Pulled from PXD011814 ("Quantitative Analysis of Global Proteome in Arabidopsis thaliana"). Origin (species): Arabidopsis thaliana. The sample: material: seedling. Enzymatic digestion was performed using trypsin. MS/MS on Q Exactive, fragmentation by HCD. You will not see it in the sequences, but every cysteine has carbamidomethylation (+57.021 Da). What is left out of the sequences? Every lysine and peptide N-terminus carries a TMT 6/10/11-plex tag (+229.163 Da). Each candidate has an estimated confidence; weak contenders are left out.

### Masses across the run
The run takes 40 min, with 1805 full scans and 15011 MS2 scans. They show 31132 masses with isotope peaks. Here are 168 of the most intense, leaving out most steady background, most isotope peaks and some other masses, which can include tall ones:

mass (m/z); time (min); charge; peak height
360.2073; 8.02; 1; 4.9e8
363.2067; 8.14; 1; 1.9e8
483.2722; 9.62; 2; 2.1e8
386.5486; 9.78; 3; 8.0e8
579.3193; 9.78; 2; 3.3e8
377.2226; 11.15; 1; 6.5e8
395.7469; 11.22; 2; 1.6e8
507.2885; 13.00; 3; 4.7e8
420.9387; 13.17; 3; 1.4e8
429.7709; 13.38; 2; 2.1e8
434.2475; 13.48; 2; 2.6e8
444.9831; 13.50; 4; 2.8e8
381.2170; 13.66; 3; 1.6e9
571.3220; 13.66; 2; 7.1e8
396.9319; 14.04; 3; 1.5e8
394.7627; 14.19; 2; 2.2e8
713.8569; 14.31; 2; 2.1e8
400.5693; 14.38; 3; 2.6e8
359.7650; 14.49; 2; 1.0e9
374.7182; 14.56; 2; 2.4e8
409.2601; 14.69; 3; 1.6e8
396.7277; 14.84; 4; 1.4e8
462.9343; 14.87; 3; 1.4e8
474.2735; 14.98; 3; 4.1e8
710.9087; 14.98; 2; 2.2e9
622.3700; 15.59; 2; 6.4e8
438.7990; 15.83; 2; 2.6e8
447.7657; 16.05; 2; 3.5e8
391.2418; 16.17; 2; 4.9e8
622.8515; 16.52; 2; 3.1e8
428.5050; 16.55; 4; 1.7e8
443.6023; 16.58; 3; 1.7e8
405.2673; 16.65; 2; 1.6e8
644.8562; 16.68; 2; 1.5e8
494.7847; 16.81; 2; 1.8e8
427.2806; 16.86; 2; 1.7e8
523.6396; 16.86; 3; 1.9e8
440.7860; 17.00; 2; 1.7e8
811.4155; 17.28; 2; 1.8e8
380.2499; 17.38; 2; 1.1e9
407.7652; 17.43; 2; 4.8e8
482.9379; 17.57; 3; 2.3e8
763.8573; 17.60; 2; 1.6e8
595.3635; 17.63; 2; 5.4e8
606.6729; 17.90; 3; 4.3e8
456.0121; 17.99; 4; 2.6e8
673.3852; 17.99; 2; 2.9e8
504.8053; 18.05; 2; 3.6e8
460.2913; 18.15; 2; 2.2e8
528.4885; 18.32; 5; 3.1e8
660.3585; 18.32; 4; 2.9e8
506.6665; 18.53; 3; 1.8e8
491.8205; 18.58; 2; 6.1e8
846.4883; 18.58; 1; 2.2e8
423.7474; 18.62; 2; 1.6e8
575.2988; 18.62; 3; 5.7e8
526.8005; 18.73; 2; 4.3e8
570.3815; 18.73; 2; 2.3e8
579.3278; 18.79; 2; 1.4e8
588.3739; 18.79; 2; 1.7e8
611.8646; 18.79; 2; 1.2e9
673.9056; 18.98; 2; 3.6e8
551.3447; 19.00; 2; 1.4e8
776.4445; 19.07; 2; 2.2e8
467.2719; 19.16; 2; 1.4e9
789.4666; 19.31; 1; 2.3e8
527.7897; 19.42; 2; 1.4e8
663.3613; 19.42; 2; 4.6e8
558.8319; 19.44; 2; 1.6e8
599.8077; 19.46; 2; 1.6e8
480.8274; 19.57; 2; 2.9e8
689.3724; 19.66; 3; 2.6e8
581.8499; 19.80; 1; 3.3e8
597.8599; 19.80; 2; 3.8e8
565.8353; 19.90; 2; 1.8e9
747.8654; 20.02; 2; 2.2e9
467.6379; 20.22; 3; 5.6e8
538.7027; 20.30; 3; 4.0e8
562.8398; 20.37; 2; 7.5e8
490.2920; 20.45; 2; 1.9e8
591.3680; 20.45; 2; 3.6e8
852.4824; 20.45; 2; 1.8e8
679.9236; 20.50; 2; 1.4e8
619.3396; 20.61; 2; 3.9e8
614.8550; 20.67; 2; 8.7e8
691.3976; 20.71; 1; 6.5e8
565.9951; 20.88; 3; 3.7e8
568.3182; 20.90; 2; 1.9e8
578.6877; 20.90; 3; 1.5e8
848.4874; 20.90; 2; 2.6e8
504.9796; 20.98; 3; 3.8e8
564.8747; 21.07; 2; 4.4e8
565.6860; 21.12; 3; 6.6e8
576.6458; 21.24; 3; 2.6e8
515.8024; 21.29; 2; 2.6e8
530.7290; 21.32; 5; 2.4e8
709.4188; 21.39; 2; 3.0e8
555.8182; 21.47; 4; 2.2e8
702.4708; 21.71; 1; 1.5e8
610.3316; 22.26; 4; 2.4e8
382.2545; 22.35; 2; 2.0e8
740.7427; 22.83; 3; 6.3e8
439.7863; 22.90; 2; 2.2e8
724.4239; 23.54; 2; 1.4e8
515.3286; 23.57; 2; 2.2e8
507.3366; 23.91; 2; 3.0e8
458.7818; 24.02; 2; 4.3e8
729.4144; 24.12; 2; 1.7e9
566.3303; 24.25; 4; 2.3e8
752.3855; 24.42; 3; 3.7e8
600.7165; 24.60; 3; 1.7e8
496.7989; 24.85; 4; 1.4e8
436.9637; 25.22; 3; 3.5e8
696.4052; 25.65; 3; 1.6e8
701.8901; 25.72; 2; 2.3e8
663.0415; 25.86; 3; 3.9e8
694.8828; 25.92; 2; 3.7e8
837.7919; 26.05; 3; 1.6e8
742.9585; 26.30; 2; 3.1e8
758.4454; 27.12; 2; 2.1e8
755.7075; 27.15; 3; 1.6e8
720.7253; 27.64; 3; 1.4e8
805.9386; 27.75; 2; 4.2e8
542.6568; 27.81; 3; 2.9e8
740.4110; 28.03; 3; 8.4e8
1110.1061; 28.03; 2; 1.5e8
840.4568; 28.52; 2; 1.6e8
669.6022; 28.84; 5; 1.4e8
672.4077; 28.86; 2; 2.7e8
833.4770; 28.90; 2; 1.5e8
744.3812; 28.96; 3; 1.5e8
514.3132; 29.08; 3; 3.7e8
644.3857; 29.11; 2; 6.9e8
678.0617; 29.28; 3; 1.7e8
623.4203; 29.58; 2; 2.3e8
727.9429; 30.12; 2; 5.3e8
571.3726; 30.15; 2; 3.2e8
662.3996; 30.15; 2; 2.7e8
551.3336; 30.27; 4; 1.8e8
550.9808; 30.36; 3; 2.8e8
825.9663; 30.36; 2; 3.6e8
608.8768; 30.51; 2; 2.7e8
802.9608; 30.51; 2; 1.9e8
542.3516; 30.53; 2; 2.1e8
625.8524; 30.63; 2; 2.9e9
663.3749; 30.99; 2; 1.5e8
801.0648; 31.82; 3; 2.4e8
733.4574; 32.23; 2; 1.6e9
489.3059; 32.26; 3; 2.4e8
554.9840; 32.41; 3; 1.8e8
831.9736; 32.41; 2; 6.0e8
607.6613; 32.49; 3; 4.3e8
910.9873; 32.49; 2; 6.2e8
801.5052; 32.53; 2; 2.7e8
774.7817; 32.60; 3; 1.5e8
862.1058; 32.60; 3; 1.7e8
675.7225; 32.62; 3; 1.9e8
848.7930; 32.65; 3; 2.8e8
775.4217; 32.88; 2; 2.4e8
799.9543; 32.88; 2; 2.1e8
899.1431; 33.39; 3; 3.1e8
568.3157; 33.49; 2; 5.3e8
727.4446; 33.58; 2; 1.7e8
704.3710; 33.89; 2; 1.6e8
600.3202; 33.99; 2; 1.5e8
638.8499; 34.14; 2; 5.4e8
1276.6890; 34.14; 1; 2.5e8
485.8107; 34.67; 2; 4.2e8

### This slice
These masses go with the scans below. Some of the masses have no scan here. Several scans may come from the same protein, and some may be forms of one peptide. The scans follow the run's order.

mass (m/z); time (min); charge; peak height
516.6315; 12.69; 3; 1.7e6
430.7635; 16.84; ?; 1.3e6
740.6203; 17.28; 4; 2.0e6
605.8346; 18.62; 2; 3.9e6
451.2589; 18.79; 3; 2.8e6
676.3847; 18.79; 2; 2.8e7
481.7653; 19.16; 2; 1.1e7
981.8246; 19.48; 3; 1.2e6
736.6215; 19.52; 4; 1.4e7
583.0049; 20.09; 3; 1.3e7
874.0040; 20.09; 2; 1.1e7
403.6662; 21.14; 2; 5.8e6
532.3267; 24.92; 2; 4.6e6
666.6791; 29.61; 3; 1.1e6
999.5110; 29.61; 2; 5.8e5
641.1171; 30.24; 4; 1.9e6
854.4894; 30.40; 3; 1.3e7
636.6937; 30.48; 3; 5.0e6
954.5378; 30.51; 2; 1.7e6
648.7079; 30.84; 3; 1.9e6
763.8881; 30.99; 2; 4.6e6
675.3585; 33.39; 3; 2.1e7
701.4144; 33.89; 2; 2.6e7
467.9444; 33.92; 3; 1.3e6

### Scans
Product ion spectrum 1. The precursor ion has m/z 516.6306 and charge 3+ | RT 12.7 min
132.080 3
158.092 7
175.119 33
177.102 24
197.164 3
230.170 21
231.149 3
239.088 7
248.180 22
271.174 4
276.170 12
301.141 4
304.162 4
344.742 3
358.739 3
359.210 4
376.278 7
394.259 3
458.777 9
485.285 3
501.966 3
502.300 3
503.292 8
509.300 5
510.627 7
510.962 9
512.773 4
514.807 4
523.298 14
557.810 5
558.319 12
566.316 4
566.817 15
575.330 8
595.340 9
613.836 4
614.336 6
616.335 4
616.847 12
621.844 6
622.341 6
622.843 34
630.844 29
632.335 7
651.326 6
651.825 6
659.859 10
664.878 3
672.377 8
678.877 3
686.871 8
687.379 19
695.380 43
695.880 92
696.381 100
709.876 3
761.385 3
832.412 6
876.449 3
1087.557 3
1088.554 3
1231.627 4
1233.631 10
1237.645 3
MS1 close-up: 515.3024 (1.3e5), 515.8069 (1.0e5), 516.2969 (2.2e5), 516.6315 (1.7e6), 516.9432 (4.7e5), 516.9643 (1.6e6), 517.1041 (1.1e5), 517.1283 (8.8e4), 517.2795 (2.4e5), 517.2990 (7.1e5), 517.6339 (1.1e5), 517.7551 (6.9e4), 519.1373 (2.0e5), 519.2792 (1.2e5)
Fragment annotation:
175.119 y_1 +R
503.292 y_4 +SQL
632.335 y_5 +E
761.385 y_6 +E
832.412 y_7 +A
595.340 y_8²⁺ +K
359.210 b_1 +E
358.739 b_2²⁺ +K
394.259 b_3²⁺ +A
458.777 b_4²⁺ +E
523.298 b_5²⁺ +E
566.817 b_6²⁺ +S
630.844 b_7²⁺ +Q
687.379 b_8²⁺ +L
158.092 y_1-NH3
271.174 y_2-NH3
485.285 y_4-H2O
557.810 b_6-H2O²⁺
621.844 b_7-H2O²⁺
678.877 b_8-NH3²⁺
510.627 precursor-H2O³⁺
510.962 precursor-NH3³⁺
230.170 tag ion
622.341 b_7-H2O²⁺+i
Peptide matches:
1. EKAEESQLR - 99%
From: Uncharacterized protein (C24_LOCUS1397, A0A5S9U9J2)

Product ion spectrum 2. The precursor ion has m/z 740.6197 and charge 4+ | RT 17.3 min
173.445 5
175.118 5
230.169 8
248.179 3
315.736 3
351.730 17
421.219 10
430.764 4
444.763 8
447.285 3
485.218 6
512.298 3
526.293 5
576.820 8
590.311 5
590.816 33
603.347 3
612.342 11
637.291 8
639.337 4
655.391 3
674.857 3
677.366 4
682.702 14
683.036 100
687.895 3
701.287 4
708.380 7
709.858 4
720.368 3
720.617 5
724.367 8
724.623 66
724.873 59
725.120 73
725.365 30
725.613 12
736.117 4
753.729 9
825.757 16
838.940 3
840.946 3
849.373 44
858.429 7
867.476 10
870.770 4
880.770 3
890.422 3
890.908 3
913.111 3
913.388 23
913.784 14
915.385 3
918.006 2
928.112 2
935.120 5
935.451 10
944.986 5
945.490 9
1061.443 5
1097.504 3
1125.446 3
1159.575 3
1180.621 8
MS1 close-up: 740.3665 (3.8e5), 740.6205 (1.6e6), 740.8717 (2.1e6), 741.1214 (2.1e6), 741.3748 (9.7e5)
Fragment annotation:
175.118 y_1 +R
485.218 y_3 +YM[+15.9949]
701.287 y_5 +TD
1125.446 y_9
890.422 y_13²⁺
351.730 b_2²⁺ +KD
444.763 b_4²⁺ +GE
526.293 b_5²⁺ +Y
1180.621 b_6 +E
590.816 b_6²⁺
639.337 b_7²⁺ +P
674.857 b_8²⁺ +A
918.006 b_10²⁺ +EK
612.342 b_10³⁺
683.036 b_12³⁺ +PD
753.729 b_14³⁺ +PD
825.757 b_16³⁺ +TD
421.219 y_3-CH4SO
637.291 y_5-CH4SO
849.373 y_7-CH4SO
1061.443 y_9-CH4SO
724.623 precursor-CH4SO⁴⁺
736.117 precursor-H2O⁴⁺
655.391 internal-PAEK
867.476 internal-PAEKPD
230.169 tag ion
724.873 precursor-CH4SO⁴⁺+i
725.120 precursor-CH4SO⁴⁺+2i
725.365 precursor-CH4SO⁴⁺+3i
Peptide matches:
1. KDGEYEPAEKPDPDTDYM[+15.9949]R - 99%
From: Phospholipase D alpha 1 (PLDALPHA1, Q38882)

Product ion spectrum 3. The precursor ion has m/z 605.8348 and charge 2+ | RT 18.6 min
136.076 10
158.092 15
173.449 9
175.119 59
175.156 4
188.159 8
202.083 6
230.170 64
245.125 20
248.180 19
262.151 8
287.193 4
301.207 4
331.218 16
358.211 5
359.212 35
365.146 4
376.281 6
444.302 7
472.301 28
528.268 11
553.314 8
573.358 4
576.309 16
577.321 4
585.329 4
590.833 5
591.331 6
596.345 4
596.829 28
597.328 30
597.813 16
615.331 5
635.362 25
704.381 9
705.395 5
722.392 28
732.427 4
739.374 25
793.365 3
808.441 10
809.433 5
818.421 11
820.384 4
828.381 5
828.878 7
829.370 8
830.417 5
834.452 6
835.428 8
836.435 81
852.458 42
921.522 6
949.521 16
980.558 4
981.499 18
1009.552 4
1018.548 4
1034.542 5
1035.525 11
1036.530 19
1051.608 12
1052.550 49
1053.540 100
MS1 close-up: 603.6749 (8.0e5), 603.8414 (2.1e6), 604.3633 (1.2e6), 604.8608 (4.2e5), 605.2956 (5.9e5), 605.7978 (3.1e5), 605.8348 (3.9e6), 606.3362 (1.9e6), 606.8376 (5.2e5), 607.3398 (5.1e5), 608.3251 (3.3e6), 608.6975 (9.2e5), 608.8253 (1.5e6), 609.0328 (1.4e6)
Fragment annotation:
175.119 y_1 +R
262.151 y_2 +S
576.309 y_5 +SNI
739.374 y_6 +Y
852.458 y_7 +I
359.212 b_1 +E
472.301 b_2 +I
635.362 b_3 +Y
722.392 b_4 +S
836.435 b_5 +N
949.521 b_6 +I
158.092 y_1-NH3
245.125 y_2-NH3
358.211 y_3-NH3
834.452 y_7-H2O
835.428 y_7-NH3
704.381 b_4-H2O
818.421 b_5-H2O
1018.548 b_7-H2O
331.218 a_1
444.302 a_2
808.441 a_5
921.522 a_6
596.829 precursor-H2O²⁺
597.328 precursor-NH3²⁺
202.083 internal-SN
365.146 internal-YSN
136.076 immonium Y
230.170 tag ion
Peptide matches:
1. EIYSNISR - 99%
From: Ras-related protein RABA5c (RABA5C, P28187)

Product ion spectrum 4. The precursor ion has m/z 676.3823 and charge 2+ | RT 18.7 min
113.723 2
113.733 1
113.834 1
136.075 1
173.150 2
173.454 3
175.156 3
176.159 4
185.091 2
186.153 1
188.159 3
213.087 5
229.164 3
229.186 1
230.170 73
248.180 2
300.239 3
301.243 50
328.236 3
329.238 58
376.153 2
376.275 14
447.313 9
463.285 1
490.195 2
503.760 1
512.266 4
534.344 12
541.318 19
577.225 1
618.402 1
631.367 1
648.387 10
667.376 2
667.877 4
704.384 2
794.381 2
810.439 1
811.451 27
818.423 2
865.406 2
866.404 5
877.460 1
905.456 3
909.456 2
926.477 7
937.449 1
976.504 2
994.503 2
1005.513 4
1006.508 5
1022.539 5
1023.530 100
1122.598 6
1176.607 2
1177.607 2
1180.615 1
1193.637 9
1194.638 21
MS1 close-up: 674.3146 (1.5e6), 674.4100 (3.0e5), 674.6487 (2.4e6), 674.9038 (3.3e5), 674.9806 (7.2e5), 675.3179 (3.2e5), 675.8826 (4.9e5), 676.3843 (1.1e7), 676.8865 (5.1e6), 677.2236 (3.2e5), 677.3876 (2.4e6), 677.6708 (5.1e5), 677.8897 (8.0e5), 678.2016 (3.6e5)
Fragment annotation:
376.275 y_1 +K
447.313 y_2 +A
534.344 y_3 +S
648.387 y_4 +N
811.451 y_5 +Y
926.477 y_6 +D
1023.530 y_7 +P
512.266 y_7²⁺
329.238 b_1 +V
541.318 b_3 +PD
704.384 b_4 +Y
818.423 b_5 +N
905.456 b_6 +S
909.456 y_6-NH3
1005.513 y_7-H2O
1006.508 y_7-NH3
503.760 y_7-NH3²⁺
301.243 a_1
877.460 a_6
667.376 precursor-H2O²⁺
667.877 precursor-NH3²⁺
185.091 internal-PD-CO
213.087 internal-PD
376.153 internal-PDY
490.195 internal-PDYN
577.225 internal-PDYNS
136.075 immonium Y
230.170 tag ion
Peptide matches:
1. VPDYNSAK - 99%
From: Mitochondrial outer membrane protein porin 2 (VDAC2, Q9FJX3)

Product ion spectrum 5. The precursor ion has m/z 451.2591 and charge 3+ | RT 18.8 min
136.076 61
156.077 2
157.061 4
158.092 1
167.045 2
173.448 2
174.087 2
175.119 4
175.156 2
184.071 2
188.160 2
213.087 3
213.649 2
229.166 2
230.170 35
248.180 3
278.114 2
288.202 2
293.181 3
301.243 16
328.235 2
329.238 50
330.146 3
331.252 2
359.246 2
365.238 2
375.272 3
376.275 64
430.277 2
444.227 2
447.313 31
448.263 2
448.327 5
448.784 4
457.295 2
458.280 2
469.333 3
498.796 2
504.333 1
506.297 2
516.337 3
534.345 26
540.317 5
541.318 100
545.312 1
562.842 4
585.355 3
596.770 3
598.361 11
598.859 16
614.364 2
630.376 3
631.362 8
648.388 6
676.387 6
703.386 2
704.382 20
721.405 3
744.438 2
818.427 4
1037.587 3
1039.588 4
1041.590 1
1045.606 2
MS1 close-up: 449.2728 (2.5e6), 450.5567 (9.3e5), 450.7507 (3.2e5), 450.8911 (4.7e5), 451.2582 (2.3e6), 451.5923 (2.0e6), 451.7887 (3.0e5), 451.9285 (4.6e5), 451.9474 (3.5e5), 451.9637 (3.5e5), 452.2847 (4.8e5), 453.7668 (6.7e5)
The same neutral mass as scan 4, in a different charge state and at about the same time. The peaks in common include that scan's b_1, b_3, b_4, b_5, y_1, y_2, y_3 and y_4.
Fragment annotation:
376.275 y_1 +K
447.313 y_2 +A
534.345 y_3 +S
648.388 y_4 +N
329.238 b_1 +V
541.318 b_3 +PD
704.382 b_4 +Y
818.427 b_5 +N
359.246 y_1-NH3
516.337 y_3-H2O
630.376 y_4-H2O
631.362 y_4-NH3
301.243 a_1
676.387 precursor²⁺
213.087 internal-PD
278.114 internal-YN
136.076 immonium Y
230.170 tag ion
Peptide matches:
1. VPDYNSAK - 99%
From: Mitochondrial outer membrane protein porin 2 (VDAC2, Q9FJX3)

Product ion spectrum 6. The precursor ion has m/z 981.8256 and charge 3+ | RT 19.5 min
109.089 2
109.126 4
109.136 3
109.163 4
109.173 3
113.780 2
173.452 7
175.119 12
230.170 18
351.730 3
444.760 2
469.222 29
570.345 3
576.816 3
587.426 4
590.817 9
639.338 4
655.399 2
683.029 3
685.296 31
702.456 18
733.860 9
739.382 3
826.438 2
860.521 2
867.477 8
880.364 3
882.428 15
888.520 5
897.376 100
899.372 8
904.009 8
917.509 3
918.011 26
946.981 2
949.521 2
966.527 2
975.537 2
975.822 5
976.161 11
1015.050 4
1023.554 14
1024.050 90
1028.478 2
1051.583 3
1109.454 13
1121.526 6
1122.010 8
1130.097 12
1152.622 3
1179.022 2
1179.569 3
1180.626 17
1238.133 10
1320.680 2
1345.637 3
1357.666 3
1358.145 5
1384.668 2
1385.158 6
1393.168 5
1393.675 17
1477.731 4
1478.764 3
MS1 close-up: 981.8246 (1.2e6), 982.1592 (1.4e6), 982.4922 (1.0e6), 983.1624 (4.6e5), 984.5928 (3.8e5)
Relative to scan 2, this peptide measures about 15.99 Da lighter. Shared peaks include scan 2's b_2²⁺, b_4²⁺, b_6, b_6²⁺, b_7²⁺, b_10²⁺ and y_1. Shifted by that mass, divided by the ion's charge: that scan's y_3 to 469.222, y_5 to 685.296, y_9 to 1109.454, y_13²⁺ to 882.428.
Fragment annotation:
175.119 y_1 +R
469.222 y_3 +YM
685.296 y_5 +TD
897.376 y_7 +PD
1109.454 y_9 +PD
733.860 y_10²⁺ +K
882.428 y_13²⁺ +PAE
1028.478 y_15²⁺ +YE
1121.526 y_17²⁺ +GE
1179.022 y_18²⁺ +D
587.426 b_1 +K
702.456 b_2 +D
351.730 b_2²⁺
888.520 b_4 +GE
444.760 b_4²⁺
1051.583 b_5 +Y
1180.626 b_6 +E
590.817 b_6²⁺
639.338 b_7²⁺ +P
739.382 b_9²⁺ +AE
918.011 b_10²⁺ +K
966.527 b_11²⁺ +P
1024.050 b_12²⁺ +D
1130.097 b_14²⁺ +PD
1238.133 b_16²⁺ +TD
1015.050 b_12-H2O²⁺
860.521 a_4
1152.622 a_6
975.822 precursor-H2O³⁺
976.161 precursor-NH3³⁺
570.345 internal-KPD
655.399 internal-PAEK
867.477 internal-PAEKPD
230.170 tag ion
Peptide matches:
1. KDGEYEPAEKPDPDTDYMR - 99%
From: Phospholipase D alpha 1 (PLDALPHA1, Q38882)

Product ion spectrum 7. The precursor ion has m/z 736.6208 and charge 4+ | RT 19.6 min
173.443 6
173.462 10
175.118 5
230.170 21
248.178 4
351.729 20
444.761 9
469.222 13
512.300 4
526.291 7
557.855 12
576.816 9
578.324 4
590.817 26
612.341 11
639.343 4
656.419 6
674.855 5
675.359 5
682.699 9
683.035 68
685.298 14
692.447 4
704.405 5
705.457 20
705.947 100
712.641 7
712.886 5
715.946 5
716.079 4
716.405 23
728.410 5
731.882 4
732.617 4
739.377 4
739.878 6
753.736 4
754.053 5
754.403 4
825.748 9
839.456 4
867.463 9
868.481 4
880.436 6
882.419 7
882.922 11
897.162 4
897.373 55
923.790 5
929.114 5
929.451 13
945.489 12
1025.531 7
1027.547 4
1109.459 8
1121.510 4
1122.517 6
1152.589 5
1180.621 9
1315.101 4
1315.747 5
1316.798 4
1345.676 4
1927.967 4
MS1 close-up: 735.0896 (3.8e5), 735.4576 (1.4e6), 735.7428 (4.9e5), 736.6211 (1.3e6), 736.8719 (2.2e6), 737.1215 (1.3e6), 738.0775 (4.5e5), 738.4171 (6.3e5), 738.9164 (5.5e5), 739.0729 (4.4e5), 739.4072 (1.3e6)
Same neutral mass as scan 6, in a different charge state and at about the same time. The peaks in common include scan 6's b_9²⁺, y_1, y_3, y_5, y_7, y_9, y_13²⁺ and y_17²⁺.
Fragment annotation:
175.118 y_1 +R
469.222 y_3 +YM
685.298 y_5 +TD
897.373 y_7 +PD
1109.459 y_9 +PD
882.419 y_13²⁺
1121.510 y_17²⁺
351.729 b_2²⁺ +KD
444.761 b_4²⁺ +GE
526.291 b_5²⁺ +Y
1180.621 b_6 +E
590.817 b_6²⁺
639.343 b_7²⁺ +P
674.855 b_8²⁺ +A
739.377 b_9²⁺ +E
612.341 b_10³⁺ +K
683.035 b_12³⁺ +PD
753.736 b_14³⁺ +PD
825.748 b_16³⁺ +TD
923.790 b_18³⁺ +YM
230.170 tag ion
675.359 b_8²⁺+i
739.878 b_9²⁺+i
882.922 y_13²⁺+i
Peptide matches:
1. KDGEYEPAEKPDPDTDYMR - 99%
From: Phospholipase D alpha 1 (PLDALPHA1, Q38882)

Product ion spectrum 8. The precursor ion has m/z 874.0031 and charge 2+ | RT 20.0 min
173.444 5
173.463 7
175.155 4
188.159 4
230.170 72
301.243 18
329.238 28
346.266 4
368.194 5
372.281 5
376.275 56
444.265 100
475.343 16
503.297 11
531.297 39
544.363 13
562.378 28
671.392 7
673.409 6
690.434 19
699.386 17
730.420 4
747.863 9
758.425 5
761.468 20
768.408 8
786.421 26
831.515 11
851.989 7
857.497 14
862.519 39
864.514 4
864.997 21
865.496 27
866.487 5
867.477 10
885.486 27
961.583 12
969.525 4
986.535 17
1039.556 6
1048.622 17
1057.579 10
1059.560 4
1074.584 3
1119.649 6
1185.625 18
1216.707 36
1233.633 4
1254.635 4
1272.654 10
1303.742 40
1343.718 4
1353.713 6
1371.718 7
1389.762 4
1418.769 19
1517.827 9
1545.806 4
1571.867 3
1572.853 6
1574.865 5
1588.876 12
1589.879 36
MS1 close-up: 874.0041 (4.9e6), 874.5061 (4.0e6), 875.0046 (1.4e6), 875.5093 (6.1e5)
Fragment annotation:
376.275 y_1 +K
475.343 y_2 +V
562.378 y_3 +S
690.434 y_4 +Q
761.468 y_5 +A
862.519 y_6 +T
961.583 y_7 +V
1048.622 y_8 +S
1119.649 y_9 +A
1216.707 y_10 +P
1303.742 y_11 +S
1418.769 y_12 +D
329.238 b_1 +V
444.265 b_2 +D
531.297 b_3 +S
699.386 b_5 +PA
786.421 b_6 +S
885.486 b_7 +V
986.535 b_8 +T
1057.579 b_9 +A
1185.625 b_10 +Q
1272.654 b_11 +S
1371.718 b_12 +V
544.363 y_3-H2O
673.409 y_4-NH3
768.408 b_6-H2O
867.477 b_7-H2O
1039.556 b_9-H2O
1254.635 b_11-H2O
1353.713 b_12-H2O
301.243 a_1
503.297 a_3
671.392 a_5
758.425 a_6
857.497 a_7
864.997 precursor-H2O²⁺
865.496 precursor-NH3²⁺
230.170 tag ion
Peptide matches:
1. VDSPASVTAQSVK - 99%
From: Dihydrolipoyl dehydrogenase 2, chloroplastic (LPD2, F4JLP5)

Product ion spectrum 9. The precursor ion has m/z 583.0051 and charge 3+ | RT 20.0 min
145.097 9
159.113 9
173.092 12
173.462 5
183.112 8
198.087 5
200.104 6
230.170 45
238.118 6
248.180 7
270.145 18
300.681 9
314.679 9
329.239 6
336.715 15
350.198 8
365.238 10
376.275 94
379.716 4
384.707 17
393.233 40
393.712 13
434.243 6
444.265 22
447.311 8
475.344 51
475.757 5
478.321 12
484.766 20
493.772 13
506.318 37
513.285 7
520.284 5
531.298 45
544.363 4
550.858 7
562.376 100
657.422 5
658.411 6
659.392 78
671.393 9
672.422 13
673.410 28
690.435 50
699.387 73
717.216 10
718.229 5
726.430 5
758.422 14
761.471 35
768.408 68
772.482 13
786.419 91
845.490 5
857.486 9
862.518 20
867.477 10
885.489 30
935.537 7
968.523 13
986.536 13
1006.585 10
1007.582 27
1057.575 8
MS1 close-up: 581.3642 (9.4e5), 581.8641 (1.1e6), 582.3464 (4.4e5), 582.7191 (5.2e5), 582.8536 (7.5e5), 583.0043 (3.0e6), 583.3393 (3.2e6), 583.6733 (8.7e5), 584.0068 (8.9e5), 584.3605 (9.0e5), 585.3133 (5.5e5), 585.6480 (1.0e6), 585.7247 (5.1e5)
The same neutral mass as scan 8, in a different charge state and at about the same time. Shared peaks include scan 8's b_8, b_9, y_1, y_2, y_3, y_4, y_5 and y_6.
Fragment annotation:
376.275 y_1 +K
475.344 y_2 +V
562.376 y_3 +S
690.435 y_4 +Q
761.471 y_5 +A
862.518 y_6 +T
329.239 b_1 +V
444.265 b_2 +D
531.298 b_3 +S
699.387 b_5 +PA
786.419 b_6 +S
885.489 b_7 +V
986.536 b_8 +T
1057.575 b_9 +A
544.363 y_3-H2O
672.422 y_4-H2O
673.410 y_4-NH3
336.715 y_4-H2O²⁺
845.490 y_6-NH3
513.285 b_3-H2O
768.408 b_6-H2O
867.477 b_7-H2O
968.523 b_8-H2O
671.393 a_5
758.422 a_6
145.097 internal-TA-CO
173.092 internal-TA
200.104 internal-AQ
230.170 tag ion
Peptide matches:
1. VDSPASVTAQSVK - 99%
From: Dihydrolipoyl dehydrogenase 2, chloroplastic (LPD2, F4JLP5)

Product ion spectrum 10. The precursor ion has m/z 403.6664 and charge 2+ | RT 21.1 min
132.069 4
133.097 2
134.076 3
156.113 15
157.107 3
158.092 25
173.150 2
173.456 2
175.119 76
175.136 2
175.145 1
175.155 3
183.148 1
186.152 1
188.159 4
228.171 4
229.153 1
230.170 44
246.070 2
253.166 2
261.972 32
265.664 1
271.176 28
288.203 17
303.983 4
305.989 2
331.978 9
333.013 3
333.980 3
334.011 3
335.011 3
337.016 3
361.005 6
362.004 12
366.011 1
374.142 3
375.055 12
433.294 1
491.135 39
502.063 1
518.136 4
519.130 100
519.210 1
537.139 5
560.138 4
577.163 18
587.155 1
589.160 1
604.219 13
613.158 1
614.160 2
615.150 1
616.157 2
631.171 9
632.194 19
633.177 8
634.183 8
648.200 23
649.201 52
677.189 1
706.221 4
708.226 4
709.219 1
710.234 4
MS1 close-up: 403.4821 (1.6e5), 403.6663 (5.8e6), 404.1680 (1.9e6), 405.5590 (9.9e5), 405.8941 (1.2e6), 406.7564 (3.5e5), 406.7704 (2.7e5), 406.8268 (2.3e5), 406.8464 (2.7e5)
Fragment annotation: nothing assigned
Peptide matches: unassigned

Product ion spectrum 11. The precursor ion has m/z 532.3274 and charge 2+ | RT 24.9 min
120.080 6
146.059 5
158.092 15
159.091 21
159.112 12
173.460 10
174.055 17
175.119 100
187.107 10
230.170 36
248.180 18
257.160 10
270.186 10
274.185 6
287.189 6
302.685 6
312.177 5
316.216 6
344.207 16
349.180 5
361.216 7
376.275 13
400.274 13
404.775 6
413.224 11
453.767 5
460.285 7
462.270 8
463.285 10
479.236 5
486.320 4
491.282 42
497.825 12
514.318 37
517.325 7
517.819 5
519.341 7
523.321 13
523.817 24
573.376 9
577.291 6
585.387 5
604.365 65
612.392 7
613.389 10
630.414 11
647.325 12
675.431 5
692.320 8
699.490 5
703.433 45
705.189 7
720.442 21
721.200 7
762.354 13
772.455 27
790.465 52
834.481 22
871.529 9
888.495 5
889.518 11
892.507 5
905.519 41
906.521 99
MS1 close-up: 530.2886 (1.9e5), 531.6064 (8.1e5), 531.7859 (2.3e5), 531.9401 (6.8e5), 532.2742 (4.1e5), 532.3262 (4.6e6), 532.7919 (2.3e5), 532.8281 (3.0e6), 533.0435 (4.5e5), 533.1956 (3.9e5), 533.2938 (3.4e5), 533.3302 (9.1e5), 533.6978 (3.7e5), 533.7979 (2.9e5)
Fragment annotation:
175.119 y_1 +R
274.185 y_2 +V
361.216 y_3 +S
460.285 y_4 +V
573.376 y_5 +L
287.189 y_5²⁺
720.442 y_6 +F
344.207 b_1 +N
491.282 b_2 +F
604.365 b_3 +L
703.433 b_4 +V
790.465 b_5 +S
889.518 b_6 +V
158.092 y_1-NH3
257.160 y_2-NH3
772.455 b_5-H2O
871.529 b_6-H2O
316.216 a_1
463.285 a_2
523.321 precursor-H2O²⁺
523.817 precursor-NH3²⁺
159.112 internal-VS-CO
187.107 internal-VS
120.080 immonium F
230.170 tag ion
Peptide matches:
1. NFLVSVR - 99%
From: SNF1-related protein kinase regulatory subunit gamma-1 (KING1, Q8LBB2)

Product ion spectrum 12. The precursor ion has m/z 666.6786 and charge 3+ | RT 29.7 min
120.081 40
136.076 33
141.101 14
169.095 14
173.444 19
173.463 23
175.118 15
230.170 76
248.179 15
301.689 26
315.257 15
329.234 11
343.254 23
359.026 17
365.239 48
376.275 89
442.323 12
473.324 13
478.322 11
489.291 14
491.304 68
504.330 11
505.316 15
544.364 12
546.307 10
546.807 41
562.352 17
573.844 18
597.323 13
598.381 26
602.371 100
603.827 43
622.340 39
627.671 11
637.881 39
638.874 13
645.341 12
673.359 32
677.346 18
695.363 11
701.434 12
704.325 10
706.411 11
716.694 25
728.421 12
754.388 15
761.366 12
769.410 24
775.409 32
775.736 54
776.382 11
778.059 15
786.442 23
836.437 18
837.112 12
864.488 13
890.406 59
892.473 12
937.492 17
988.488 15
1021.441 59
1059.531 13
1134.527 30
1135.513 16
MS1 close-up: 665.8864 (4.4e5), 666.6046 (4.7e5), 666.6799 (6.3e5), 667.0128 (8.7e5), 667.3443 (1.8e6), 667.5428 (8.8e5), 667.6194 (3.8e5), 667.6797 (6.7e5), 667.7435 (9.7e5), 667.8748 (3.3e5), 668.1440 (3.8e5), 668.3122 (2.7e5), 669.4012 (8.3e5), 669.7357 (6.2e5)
Fragment annotation:
376.275 y_1 +K
505.316 y_2 +E
602.371 y_3 +P
301.689 y_3²⁺
701.434 y_4 +V
864.488 y_5 +Y
489.291 y_6²⁺ +I
704.325 b_3 +CWQ
761.366 b_4 +G
890.406 b_5 +E
1021.441 b_6 +M
1134.527 b_7 +I
546.307 y_7-NH3²⁺
136.076 immonium Y
230.170 tag ion
Peptide matches:
1. CWQGEMIYVPEK - 99%
From: Uncharacterized protein At2g41950/T6D20.6 (At2g41950/T6D20.6, Q84WX6)

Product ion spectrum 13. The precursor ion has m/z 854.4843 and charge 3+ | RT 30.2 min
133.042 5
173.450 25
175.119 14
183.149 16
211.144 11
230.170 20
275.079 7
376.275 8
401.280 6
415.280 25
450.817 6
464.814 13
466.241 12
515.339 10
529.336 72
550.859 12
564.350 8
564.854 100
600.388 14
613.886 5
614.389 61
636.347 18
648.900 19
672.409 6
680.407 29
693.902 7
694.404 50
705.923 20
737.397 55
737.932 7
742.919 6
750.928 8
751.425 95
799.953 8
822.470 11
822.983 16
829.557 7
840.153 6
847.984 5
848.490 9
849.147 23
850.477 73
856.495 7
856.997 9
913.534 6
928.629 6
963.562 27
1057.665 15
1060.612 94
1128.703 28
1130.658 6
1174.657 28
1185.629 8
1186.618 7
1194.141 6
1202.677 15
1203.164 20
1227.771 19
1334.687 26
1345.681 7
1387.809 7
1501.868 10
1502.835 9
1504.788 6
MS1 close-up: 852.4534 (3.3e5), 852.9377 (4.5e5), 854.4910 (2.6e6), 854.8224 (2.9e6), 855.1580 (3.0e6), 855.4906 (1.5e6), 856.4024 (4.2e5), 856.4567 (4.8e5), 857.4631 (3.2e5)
Fragment annotation:
175.119 y_1 +R
466.241 y_3 +YQ
636.347 y_5 +AV
737.397 y_6 +T
850.477 y_7 +I
963.562 y_8 +I
1060.612 y_9 +P
1174.657 y_10 +N
1334.687 y_11 +C
1504.788 y_13 +AV
829.557 b_3 +LKE
415.280 b_3²⁺
928.629 b_4 +V
464.814 b_4²⁺
1057.665 b_5 +E
529.336 b_5²⁺
1128.703 b_6 +A
564.854 b_6²⁺
1227.771 b_7 +V
614.389 b_7²⁺
1387.809 b_8 +C
694.404 b_8²⁺
751.425 b_9²⁺ +N
799.953 b_10²⁺ +P
856.495 b_11²⁺ +I
742.919 b_9-NH3²⁺
847.984 b_11-NH3²⁺
848.490 precursor-H2O³⁺
183.149 internal-PI-CO
211.144 internal-PI
275.079 internal-CN
133.042 immonium C(cam)
230.170 tag ion
856.997 b_11²⁺+i
Peptide matches:
1. LKEVEAVCNPIITAVYQR - 90%
From: Heat shock 70 kDa protein BIP2 (BIP2, Q39043) (or a close relative)

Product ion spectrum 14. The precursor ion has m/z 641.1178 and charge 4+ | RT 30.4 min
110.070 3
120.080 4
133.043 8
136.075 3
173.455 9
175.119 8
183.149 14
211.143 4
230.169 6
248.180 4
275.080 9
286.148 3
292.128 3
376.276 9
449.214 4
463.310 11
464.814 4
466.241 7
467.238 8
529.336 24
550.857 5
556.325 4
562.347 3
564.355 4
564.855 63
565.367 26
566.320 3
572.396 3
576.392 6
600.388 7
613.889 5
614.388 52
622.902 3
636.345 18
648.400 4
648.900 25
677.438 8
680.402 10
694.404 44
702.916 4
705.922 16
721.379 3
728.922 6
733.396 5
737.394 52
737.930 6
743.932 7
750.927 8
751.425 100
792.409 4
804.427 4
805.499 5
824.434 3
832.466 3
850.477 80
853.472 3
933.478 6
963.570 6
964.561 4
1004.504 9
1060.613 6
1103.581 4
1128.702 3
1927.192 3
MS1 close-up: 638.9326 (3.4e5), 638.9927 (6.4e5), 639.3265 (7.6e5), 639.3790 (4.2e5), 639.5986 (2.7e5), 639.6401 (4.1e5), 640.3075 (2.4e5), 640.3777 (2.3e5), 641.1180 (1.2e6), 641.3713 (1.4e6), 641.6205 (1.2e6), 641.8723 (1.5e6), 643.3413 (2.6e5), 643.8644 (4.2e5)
Same neutral mass as scan 13, at another charge and at about the same time. The peaks in common include that scan's b_8²⁺, b_9²⁺, y_1, y_3, y_5, y_6, y_7 and y_9.
Fragment annotation:
175.119 y_1 +R
466.241 y_3 +YQ
636.345 y_5 +AV
737.394 y_6 +T
850.477 y_7 +I
1060.613 y_9 +PI
464.814 b_4²⁺
529.336 b_5²⁺ +E
1128.702 b_6 +A
564.855 b_6²⁺
614.388 b_7²⁺ +V
694.404 b_8²⁺ +C
751.425 b_9²⁺ +N
286.148 y_2-NH3
449.214 y_3-NH3
832.466 y_7-H2O
183.149 internal-PI-CO
211.143 internal-PI
275.080 internal-CN
292.128 internal-YQ
133.043 immonium C(cam)
136.075 immonium Y
230.169 tag ion
Peptide matches:
1. LKEVEAVCNPIITAVYQR - 99%
From: Heat shock 70 kDa protein BIP2 (BIP2, Q39043) (or a close relative)

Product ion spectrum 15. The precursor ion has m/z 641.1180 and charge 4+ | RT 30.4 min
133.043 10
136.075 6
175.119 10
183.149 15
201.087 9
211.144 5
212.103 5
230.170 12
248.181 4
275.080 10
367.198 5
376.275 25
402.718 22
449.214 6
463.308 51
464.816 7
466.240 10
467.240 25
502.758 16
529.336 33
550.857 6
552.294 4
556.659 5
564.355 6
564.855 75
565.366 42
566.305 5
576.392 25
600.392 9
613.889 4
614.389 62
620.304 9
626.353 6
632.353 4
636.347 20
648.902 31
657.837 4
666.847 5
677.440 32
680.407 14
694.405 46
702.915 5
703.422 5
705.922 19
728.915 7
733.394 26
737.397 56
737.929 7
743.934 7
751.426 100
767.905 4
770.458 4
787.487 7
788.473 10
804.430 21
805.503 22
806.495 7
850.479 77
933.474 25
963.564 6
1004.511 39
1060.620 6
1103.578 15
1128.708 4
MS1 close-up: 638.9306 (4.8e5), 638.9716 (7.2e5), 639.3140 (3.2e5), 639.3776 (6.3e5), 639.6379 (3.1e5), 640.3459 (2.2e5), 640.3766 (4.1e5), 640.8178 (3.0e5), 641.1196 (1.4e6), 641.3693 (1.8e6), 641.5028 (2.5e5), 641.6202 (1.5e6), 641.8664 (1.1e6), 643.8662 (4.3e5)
The same precursor as scan 14 and at about the same time. Shared peaks include that scan's b_8²⁺, b_9²⁺, y_1, y_3, y_5, y_6, y_7 and y_9.
Fragment annotation:
175.119 y_1 +R
466.240 y_3 +YQ
636.347 y_5 +AV
737.397 y_6 +T
850.479 y_7 +I
963.564 y_8 +I
1060.620 y_9 +P
464.816 b_4²⁺
529.336 b_5²⁺ +E
1128.708 b_6 +A
564.855 b_6²⁺
614.389 b_7²⁺ +V
694.405 b_8²⁺ +C
751.426 b_9²⁺ +N
449.214 y_3-NH3
183.149 internal-PI-CO
201.087 internal-EA
211.144 internal-PI
212.103 internal-NP
275.080 internal-CN
133.043 immonium C(cam)
136.075 immonium Y
230.170 tag ion
Peptide matches:
1. LKEVEAVCNPIITAVYQR - 99%
From: Heat shock 70 kDa protein BIP2 (BIP2, Q39043) (or a close relative)

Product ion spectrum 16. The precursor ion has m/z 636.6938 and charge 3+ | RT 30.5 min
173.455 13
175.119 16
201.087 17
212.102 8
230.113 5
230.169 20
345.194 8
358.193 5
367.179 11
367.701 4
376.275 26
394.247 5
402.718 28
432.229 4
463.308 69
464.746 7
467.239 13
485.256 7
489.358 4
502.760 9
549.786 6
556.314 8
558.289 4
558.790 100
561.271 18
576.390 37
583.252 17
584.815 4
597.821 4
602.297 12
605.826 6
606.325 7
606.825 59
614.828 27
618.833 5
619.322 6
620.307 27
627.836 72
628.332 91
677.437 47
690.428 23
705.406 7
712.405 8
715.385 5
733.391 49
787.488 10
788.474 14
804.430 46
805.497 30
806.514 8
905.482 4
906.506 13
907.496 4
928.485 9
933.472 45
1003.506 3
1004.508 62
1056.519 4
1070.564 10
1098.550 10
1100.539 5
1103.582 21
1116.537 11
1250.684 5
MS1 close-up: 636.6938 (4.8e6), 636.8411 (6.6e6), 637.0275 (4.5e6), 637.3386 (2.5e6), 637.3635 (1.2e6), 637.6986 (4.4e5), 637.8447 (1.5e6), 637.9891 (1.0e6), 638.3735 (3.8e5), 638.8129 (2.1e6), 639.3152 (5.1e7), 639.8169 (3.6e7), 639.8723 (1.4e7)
Fragment annotation:
376.275 y_1 +K
463.308 y_2 +S
576.390 y_3 +L
677.437 y_4 +T
805.497 y_5 +Q
432.229 b_2 +SD
620.307 b_4 +TS
733.391 b_5 +L
804.430 b_6 +A
933.472 b_7 +E
1004.508 b_8 +A
1103.582 b_9 +V
787.488 y_5-H2O
788.474 y_5-NH3
394.247 y_5-H2O²⁺
602.297 b_4-H2O
715.385 b_5-H2O
905.482 a_7
201.087 internal-AE
212.102 internal-QT-H2O
230.113 internal-QT
230.169 tag ion
Peptide matches:
1. SDTSLAEAVQTLSK - 99%
From: SNF1-related protein kinase regulatory subunit gamma-1 (KING1, Q8LBB2)

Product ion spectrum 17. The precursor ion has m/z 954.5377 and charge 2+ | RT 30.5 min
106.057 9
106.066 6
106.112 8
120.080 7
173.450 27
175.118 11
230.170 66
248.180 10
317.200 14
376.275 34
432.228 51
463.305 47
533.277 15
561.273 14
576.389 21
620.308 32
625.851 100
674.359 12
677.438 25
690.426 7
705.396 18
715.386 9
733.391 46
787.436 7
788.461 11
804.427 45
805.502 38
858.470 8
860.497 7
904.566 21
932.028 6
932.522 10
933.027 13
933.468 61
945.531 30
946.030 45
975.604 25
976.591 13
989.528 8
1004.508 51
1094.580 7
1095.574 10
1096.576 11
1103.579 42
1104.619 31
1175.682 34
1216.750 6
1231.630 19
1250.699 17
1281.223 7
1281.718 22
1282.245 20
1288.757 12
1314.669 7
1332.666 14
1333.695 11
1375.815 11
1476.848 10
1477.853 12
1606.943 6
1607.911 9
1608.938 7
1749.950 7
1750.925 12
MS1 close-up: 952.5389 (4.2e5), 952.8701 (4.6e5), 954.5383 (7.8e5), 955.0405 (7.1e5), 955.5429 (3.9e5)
The same neutral mass as scan 16, in a different charge state and at about the same time. Shared peaks include that scan's b_7, b_8, b_9, y_1, y_2, y_3, y_4 and y_5.
Fragment annotation:
376.275 y_1 +K
463.305 y_2 +S
576.389 y_3 +L
677.438 y_4 +T
805.502 y_5 +Q
904.566 y_6 +V
975.604 y_7 +A
1175.682 y_9 +AE
1288.757 y_10 +L
1375.815 y_11 +S
1476.848 y_12 +T
317.200 b_1 +S
432.228 b_2 +D
533.277 b_3 +T
620.308 b_4 +S
733.391 b_5 +L
804.427 b_6 +A
933.468 b_7 +E
1004.508 b_8 +A
1103.579 b_9 +V
1231.630 b_10 +Q
1332.666 b_11 +T
788.461 y_5-NH3
787.436 y_13-H2O²⁺
715.386 b_5-H2O
1314.669 b_11-H2O
705.396 a_5
945.531 precursor-H2O²⁺
946.030 precursor-NH3²⁺
230.170 tag ion
1477.853 y_12+i
Peptide matches:
1. SDTSLAEAVQTLSK - 99%
From: SNF1-related protein kinase regulatory subunit gamma-1 (KING1, Q8LBB2)

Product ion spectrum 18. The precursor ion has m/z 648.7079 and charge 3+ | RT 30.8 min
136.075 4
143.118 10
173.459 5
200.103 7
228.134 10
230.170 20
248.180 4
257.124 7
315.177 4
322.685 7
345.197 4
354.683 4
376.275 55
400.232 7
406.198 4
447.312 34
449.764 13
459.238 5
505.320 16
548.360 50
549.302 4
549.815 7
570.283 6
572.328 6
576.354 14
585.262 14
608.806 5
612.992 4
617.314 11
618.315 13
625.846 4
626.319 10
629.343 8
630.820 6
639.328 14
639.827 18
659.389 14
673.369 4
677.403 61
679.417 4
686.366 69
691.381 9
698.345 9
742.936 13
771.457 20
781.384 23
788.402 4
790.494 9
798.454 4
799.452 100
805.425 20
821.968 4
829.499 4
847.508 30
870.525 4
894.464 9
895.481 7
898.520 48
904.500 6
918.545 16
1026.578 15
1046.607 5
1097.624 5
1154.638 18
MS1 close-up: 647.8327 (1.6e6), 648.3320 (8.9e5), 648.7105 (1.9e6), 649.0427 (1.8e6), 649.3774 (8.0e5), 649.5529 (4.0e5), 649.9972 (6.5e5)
Fragment annotation:
376.275 y_1 +K
447.312 y_2 +A
548.360 y_3 +T
677.403 y_4 +E
790.494 y_5 +I
847.508 y_6 +G
918.545 y_7 +A
1046.607 y_8 +Q
345.197 b_1 +D
459.238 b_2 +N
572.328 b_3 +L
629.343 b_4 +G
686.366 b_5 +G
799.452 b_6 +L
898.520 b_7 +V
1026.578 b_8 +Q
1097.624 b_9 +A
1154.638 b_10 +G
659.389 y_4-H2O
829.499 y_6-H2O
771.457 a_6
870.525 a_7
200.103 internal-QA
228.134 internal-NL
257.124 internal-QAG
230.170 tag ion
Peptide matches:
1. DNLGGLVQAGIETAK - 99%
From: Carboxyl-terminal-processing peptidase 1, chloroplastic (CTPA1, F4KHG6)

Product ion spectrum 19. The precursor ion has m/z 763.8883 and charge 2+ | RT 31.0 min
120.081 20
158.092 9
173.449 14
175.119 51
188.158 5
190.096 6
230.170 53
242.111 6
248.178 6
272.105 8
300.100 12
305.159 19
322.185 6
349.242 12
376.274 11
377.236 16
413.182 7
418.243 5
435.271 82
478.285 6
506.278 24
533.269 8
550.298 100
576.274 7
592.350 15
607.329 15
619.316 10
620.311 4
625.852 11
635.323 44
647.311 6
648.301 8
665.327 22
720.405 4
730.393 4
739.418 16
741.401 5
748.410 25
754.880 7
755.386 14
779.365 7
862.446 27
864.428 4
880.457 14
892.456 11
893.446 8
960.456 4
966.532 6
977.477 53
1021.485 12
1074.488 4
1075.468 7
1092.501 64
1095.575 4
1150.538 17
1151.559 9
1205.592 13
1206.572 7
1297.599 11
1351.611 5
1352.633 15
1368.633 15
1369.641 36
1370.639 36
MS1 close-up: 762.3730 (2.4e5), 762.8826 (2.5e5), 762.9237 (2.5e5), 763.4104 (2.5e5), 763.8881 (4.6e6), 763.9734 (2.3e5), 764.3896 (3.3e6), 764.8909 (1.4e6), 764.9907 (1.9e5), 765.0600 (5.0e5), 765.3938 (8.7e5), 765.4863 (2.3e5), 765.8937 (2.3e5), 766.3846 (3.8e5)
Fragment annotation:
175.119 y_1 +R
322.185 y_2 +F
435.271 y_3 +L
550.298 y_4 +D
665.327 y_5 +N[+0.9840]
779.365 y_6 +N
892.456 y_7 +L
1021.485 y_8 +E
1150.538 y_9 +E
377.236 b_1 +F
506.278 b_2 +E
635.323 b_3 +E
748.410 b_4 +L
862.446 b_5 +N
977.477 b_6 +N[+0.9840]
1092.501 b_7 +D
1205.592 b_8 +L
1352.633 b_9 +F
158.092 y_1-NH3
305.159 y_2-NH3
418.243 y_3-NH3
533.269 y_4-NH3
647.311 y_5-H2O
648.301 y_5-NH3
730.393 b_4-H2O
960.456 b_6-NH3
1074.488 b_7-H2O
1075.468 b_7-NH3
349.242 a_1
478.285 a_2
607.329 a_3
754.880 precursor-H2O²⁺
755.386 precursor-NH3²⁺
120.081 immonium F
230.170 tag ion
Peptide matches:
1. FEELNN[+0.9840]DLFR - 99%
From: Heat shock 70 kDa protein BIP2 (BIP2, Q39043) (or a close relative)

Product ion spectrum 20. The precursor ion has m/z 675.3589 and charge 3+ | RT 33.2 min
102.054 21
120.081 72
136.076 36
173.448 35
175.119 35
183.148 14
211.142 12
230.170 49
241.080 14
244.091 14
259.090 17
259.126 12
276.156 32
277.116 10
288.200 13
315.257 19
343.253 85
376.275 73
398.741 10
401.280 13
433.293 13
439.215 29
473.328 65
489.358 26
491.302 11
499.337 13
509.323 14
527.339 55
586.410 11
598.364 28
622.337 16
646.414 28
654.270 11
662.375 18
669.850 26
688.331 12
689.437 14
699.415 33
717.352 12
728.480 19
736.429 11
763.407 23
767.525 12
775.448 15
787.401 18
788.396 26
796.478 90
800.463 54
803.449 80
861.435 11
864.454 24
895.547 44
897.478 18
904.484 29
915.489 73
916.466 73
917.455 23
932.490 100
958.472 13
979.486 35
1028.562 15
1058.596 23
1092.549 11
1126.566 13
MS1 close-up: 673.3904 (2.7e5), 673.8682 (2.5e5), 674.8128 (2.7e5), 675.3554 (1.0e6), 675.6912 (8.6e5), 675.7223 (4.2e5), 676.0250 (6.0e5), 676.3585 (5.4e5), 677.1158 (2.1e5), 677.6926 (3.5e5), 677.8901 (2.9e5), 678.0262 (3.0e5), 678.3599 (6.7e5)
Fragment annotation:
175.119 y_1 +R
288.200 y_2 +L
401.280 y_3 +L
763.407 y_6 +TNM[+15.9949]
864.454 y_7 +T
979.486 y_8 +D
343.253 b_1 +L
527.339 b_3 +PS
803.449 b_5 +FE
932.490 b_6 +E
598.364 y_5-CH4SO
699.415 y_6-CH4SO
800.463 y_7-CH4SO
915.489 y_8-CH4SO
509.323 b_3-H2O
315.257 a_1
499.337 a_3
775.448 a_5
102.054 immonium E
120.081 immonium F
230.170 tag ion
Peptide matches:
1. LPSFEELDTTNM[+15.9949]LLR - 99%
From: ATP-dependent Clp protease proteolytic subunit 3, chloroplastic (CLPP3, Q9SXJ6)

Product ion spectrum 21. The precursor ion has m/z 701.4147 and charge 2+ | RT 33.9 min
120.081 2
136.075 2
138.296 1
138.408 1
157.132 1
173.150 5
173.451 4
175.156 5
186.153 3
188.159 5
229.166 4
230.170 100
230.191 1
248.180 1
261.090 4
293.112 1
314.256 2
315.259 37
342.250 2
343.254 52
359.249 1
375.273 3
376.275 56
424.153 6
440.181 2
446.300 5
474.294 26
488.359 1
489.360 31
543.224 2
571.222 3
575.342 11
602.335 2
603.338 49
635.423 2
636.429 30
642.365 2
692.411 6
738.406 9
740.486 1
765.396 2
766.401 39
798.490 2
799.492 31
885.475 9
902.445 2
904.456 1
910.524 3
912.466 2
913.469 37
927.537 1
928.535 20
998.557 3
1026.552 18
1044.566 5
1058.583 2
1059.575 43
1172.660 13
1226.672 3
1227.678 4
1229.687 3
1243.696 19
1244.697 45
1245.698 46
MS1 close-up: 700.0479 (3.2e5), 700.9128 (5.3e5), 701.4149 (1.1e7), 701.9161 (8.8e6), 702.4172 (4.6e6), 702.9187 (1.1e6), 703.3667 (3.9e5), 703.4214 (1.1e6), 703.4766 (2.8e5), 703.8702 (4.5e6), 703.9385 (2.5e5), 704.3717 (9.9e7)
Fragment annotation:
376.275 y_1 +K
489.360 y_2 +I
636.429 y_3 +F
799.492 y_4 +Y
928.535 y_5 +E
1059.575 y_6 +M
343.254 b_1 +I
474.294 b_2 +M
603.338 b_3 +E
766.401 b_4 +Y
913.469 b_5 +F
1026.552 b_6 +I
359.249 y_1-NH3
910.524 y_5-H2O
315.259 a_1
446.300 a_2
575.342 a_3
738.406 a_4
885.475 a_5
998.557 a_6
692.411 precursor-H2O²⁺
261.090 internal-ME
293.112 internal-EY
424.153 internal-MEY
440.181 internal-EYF
571.222 internal-MEYF
120.081 immonium F
136.075 immonium Y
230.170 tag ion
Peptide matches:
1. IMEYFIK - 99%
From: Heat shock 70 kDa protein BIP2 (BIP2, Q39043)

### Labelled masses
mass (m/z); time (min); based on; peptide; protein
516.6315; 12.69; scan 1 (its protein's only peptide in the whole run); EKAEESQLR; Uncharacterized protein (A0A5S9U9J2) (rests on one peptide)
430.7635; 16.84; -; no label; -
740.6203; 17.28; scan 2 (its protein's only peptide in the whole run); KDGEYEPAEKPDPDTDYM[+15.9949]R; PLDALPHA1 (rests on one peptide)
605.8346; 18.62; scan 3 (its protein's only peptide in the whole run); EIYSNISR; RABA5C (rests on one peptide)
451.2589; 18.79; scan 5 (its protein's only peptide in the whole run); VPDYNSAK; VDAC2 (rests on one peptide)
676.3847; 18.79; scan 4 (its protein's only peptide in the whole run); VPDYNSAK; VDAC2 (rests on one peptide)
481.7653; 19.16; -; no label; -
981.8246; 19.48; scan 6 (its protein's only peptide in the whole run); KDGEYEPAEKPDPDTDYMR; PLDALPHA1 (rests on one peptide)
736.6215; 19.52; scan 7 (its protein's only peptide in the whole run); KDGEYEPAEKPDPDTDYMR; PLDALPHA1 (rests on one peptide)
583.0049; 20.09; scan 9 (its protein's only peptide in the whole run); VDSPASVTAQSVK; LPD2 (rests on one peptide)
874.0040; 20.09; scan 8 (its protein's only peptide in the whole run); VDSPASVTAQSVK; LPD2 (rests on one peptide)
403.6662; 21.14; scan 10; no label; -
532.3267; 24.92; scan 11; NFLVSVR; KING1
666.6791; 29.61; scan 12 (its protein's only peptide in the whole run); CWQGEMIYVPEK; Uncharacterized protein At2g41950/T6D20.6 (Q84WX6) (rests on one peptide)
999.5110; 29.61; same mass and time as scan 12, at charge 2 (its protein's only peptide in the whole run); CWQGEMIYVPEK; Uncharacterized protein At2g41950/T6D20.6 (Q84WX6) (rests on one peptide)
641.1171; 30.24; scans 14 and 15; LKEVEAVCNPIITAVYQR; BIP2 (or a close relative)
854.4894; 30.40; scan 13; LKEVEAVCNPIITAVYQR; BIP2 (or a close relative)
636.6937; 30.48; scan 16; SDTSLAEAVQTLSK; KING1
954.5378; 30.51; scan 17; SDTSLAEAVQTLSK; KING1
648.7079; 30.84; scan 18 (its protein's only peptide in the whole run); DNLGGLVQAGIETAK; CTPA1 (rests on one peptide)
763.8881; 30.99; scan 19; FEELNN[+0.9840]DLFR; BIP2 (or a close relative)
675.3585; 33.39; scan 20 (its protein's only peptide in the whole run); LPSFEELDTTNM[+15.9949]LLR; CLPP3 (rests on one peptide)
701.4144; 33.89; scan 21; IMEYFIK; BIP2
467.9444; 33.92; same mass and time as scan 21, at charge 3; IMEYFIK; BIP2

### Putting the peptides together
- Scans 11, 16 and 17: 2 peptides of SNF1-related protein kinase regulatory subunit gamma-1 (KING1, Q8LBB2). These scans cover residues 74-87 and 331-337 of its 424 residues.
- Scans 13, 14, 15, 19 and 21: 3 peptides of Heat shock 70 kDa protein BIP2 (BIP2, Q39043). These scans cover residues 268-274, 333-342 and 628-645 of its 668 residues. 2 of the peptides could also come from a close relative.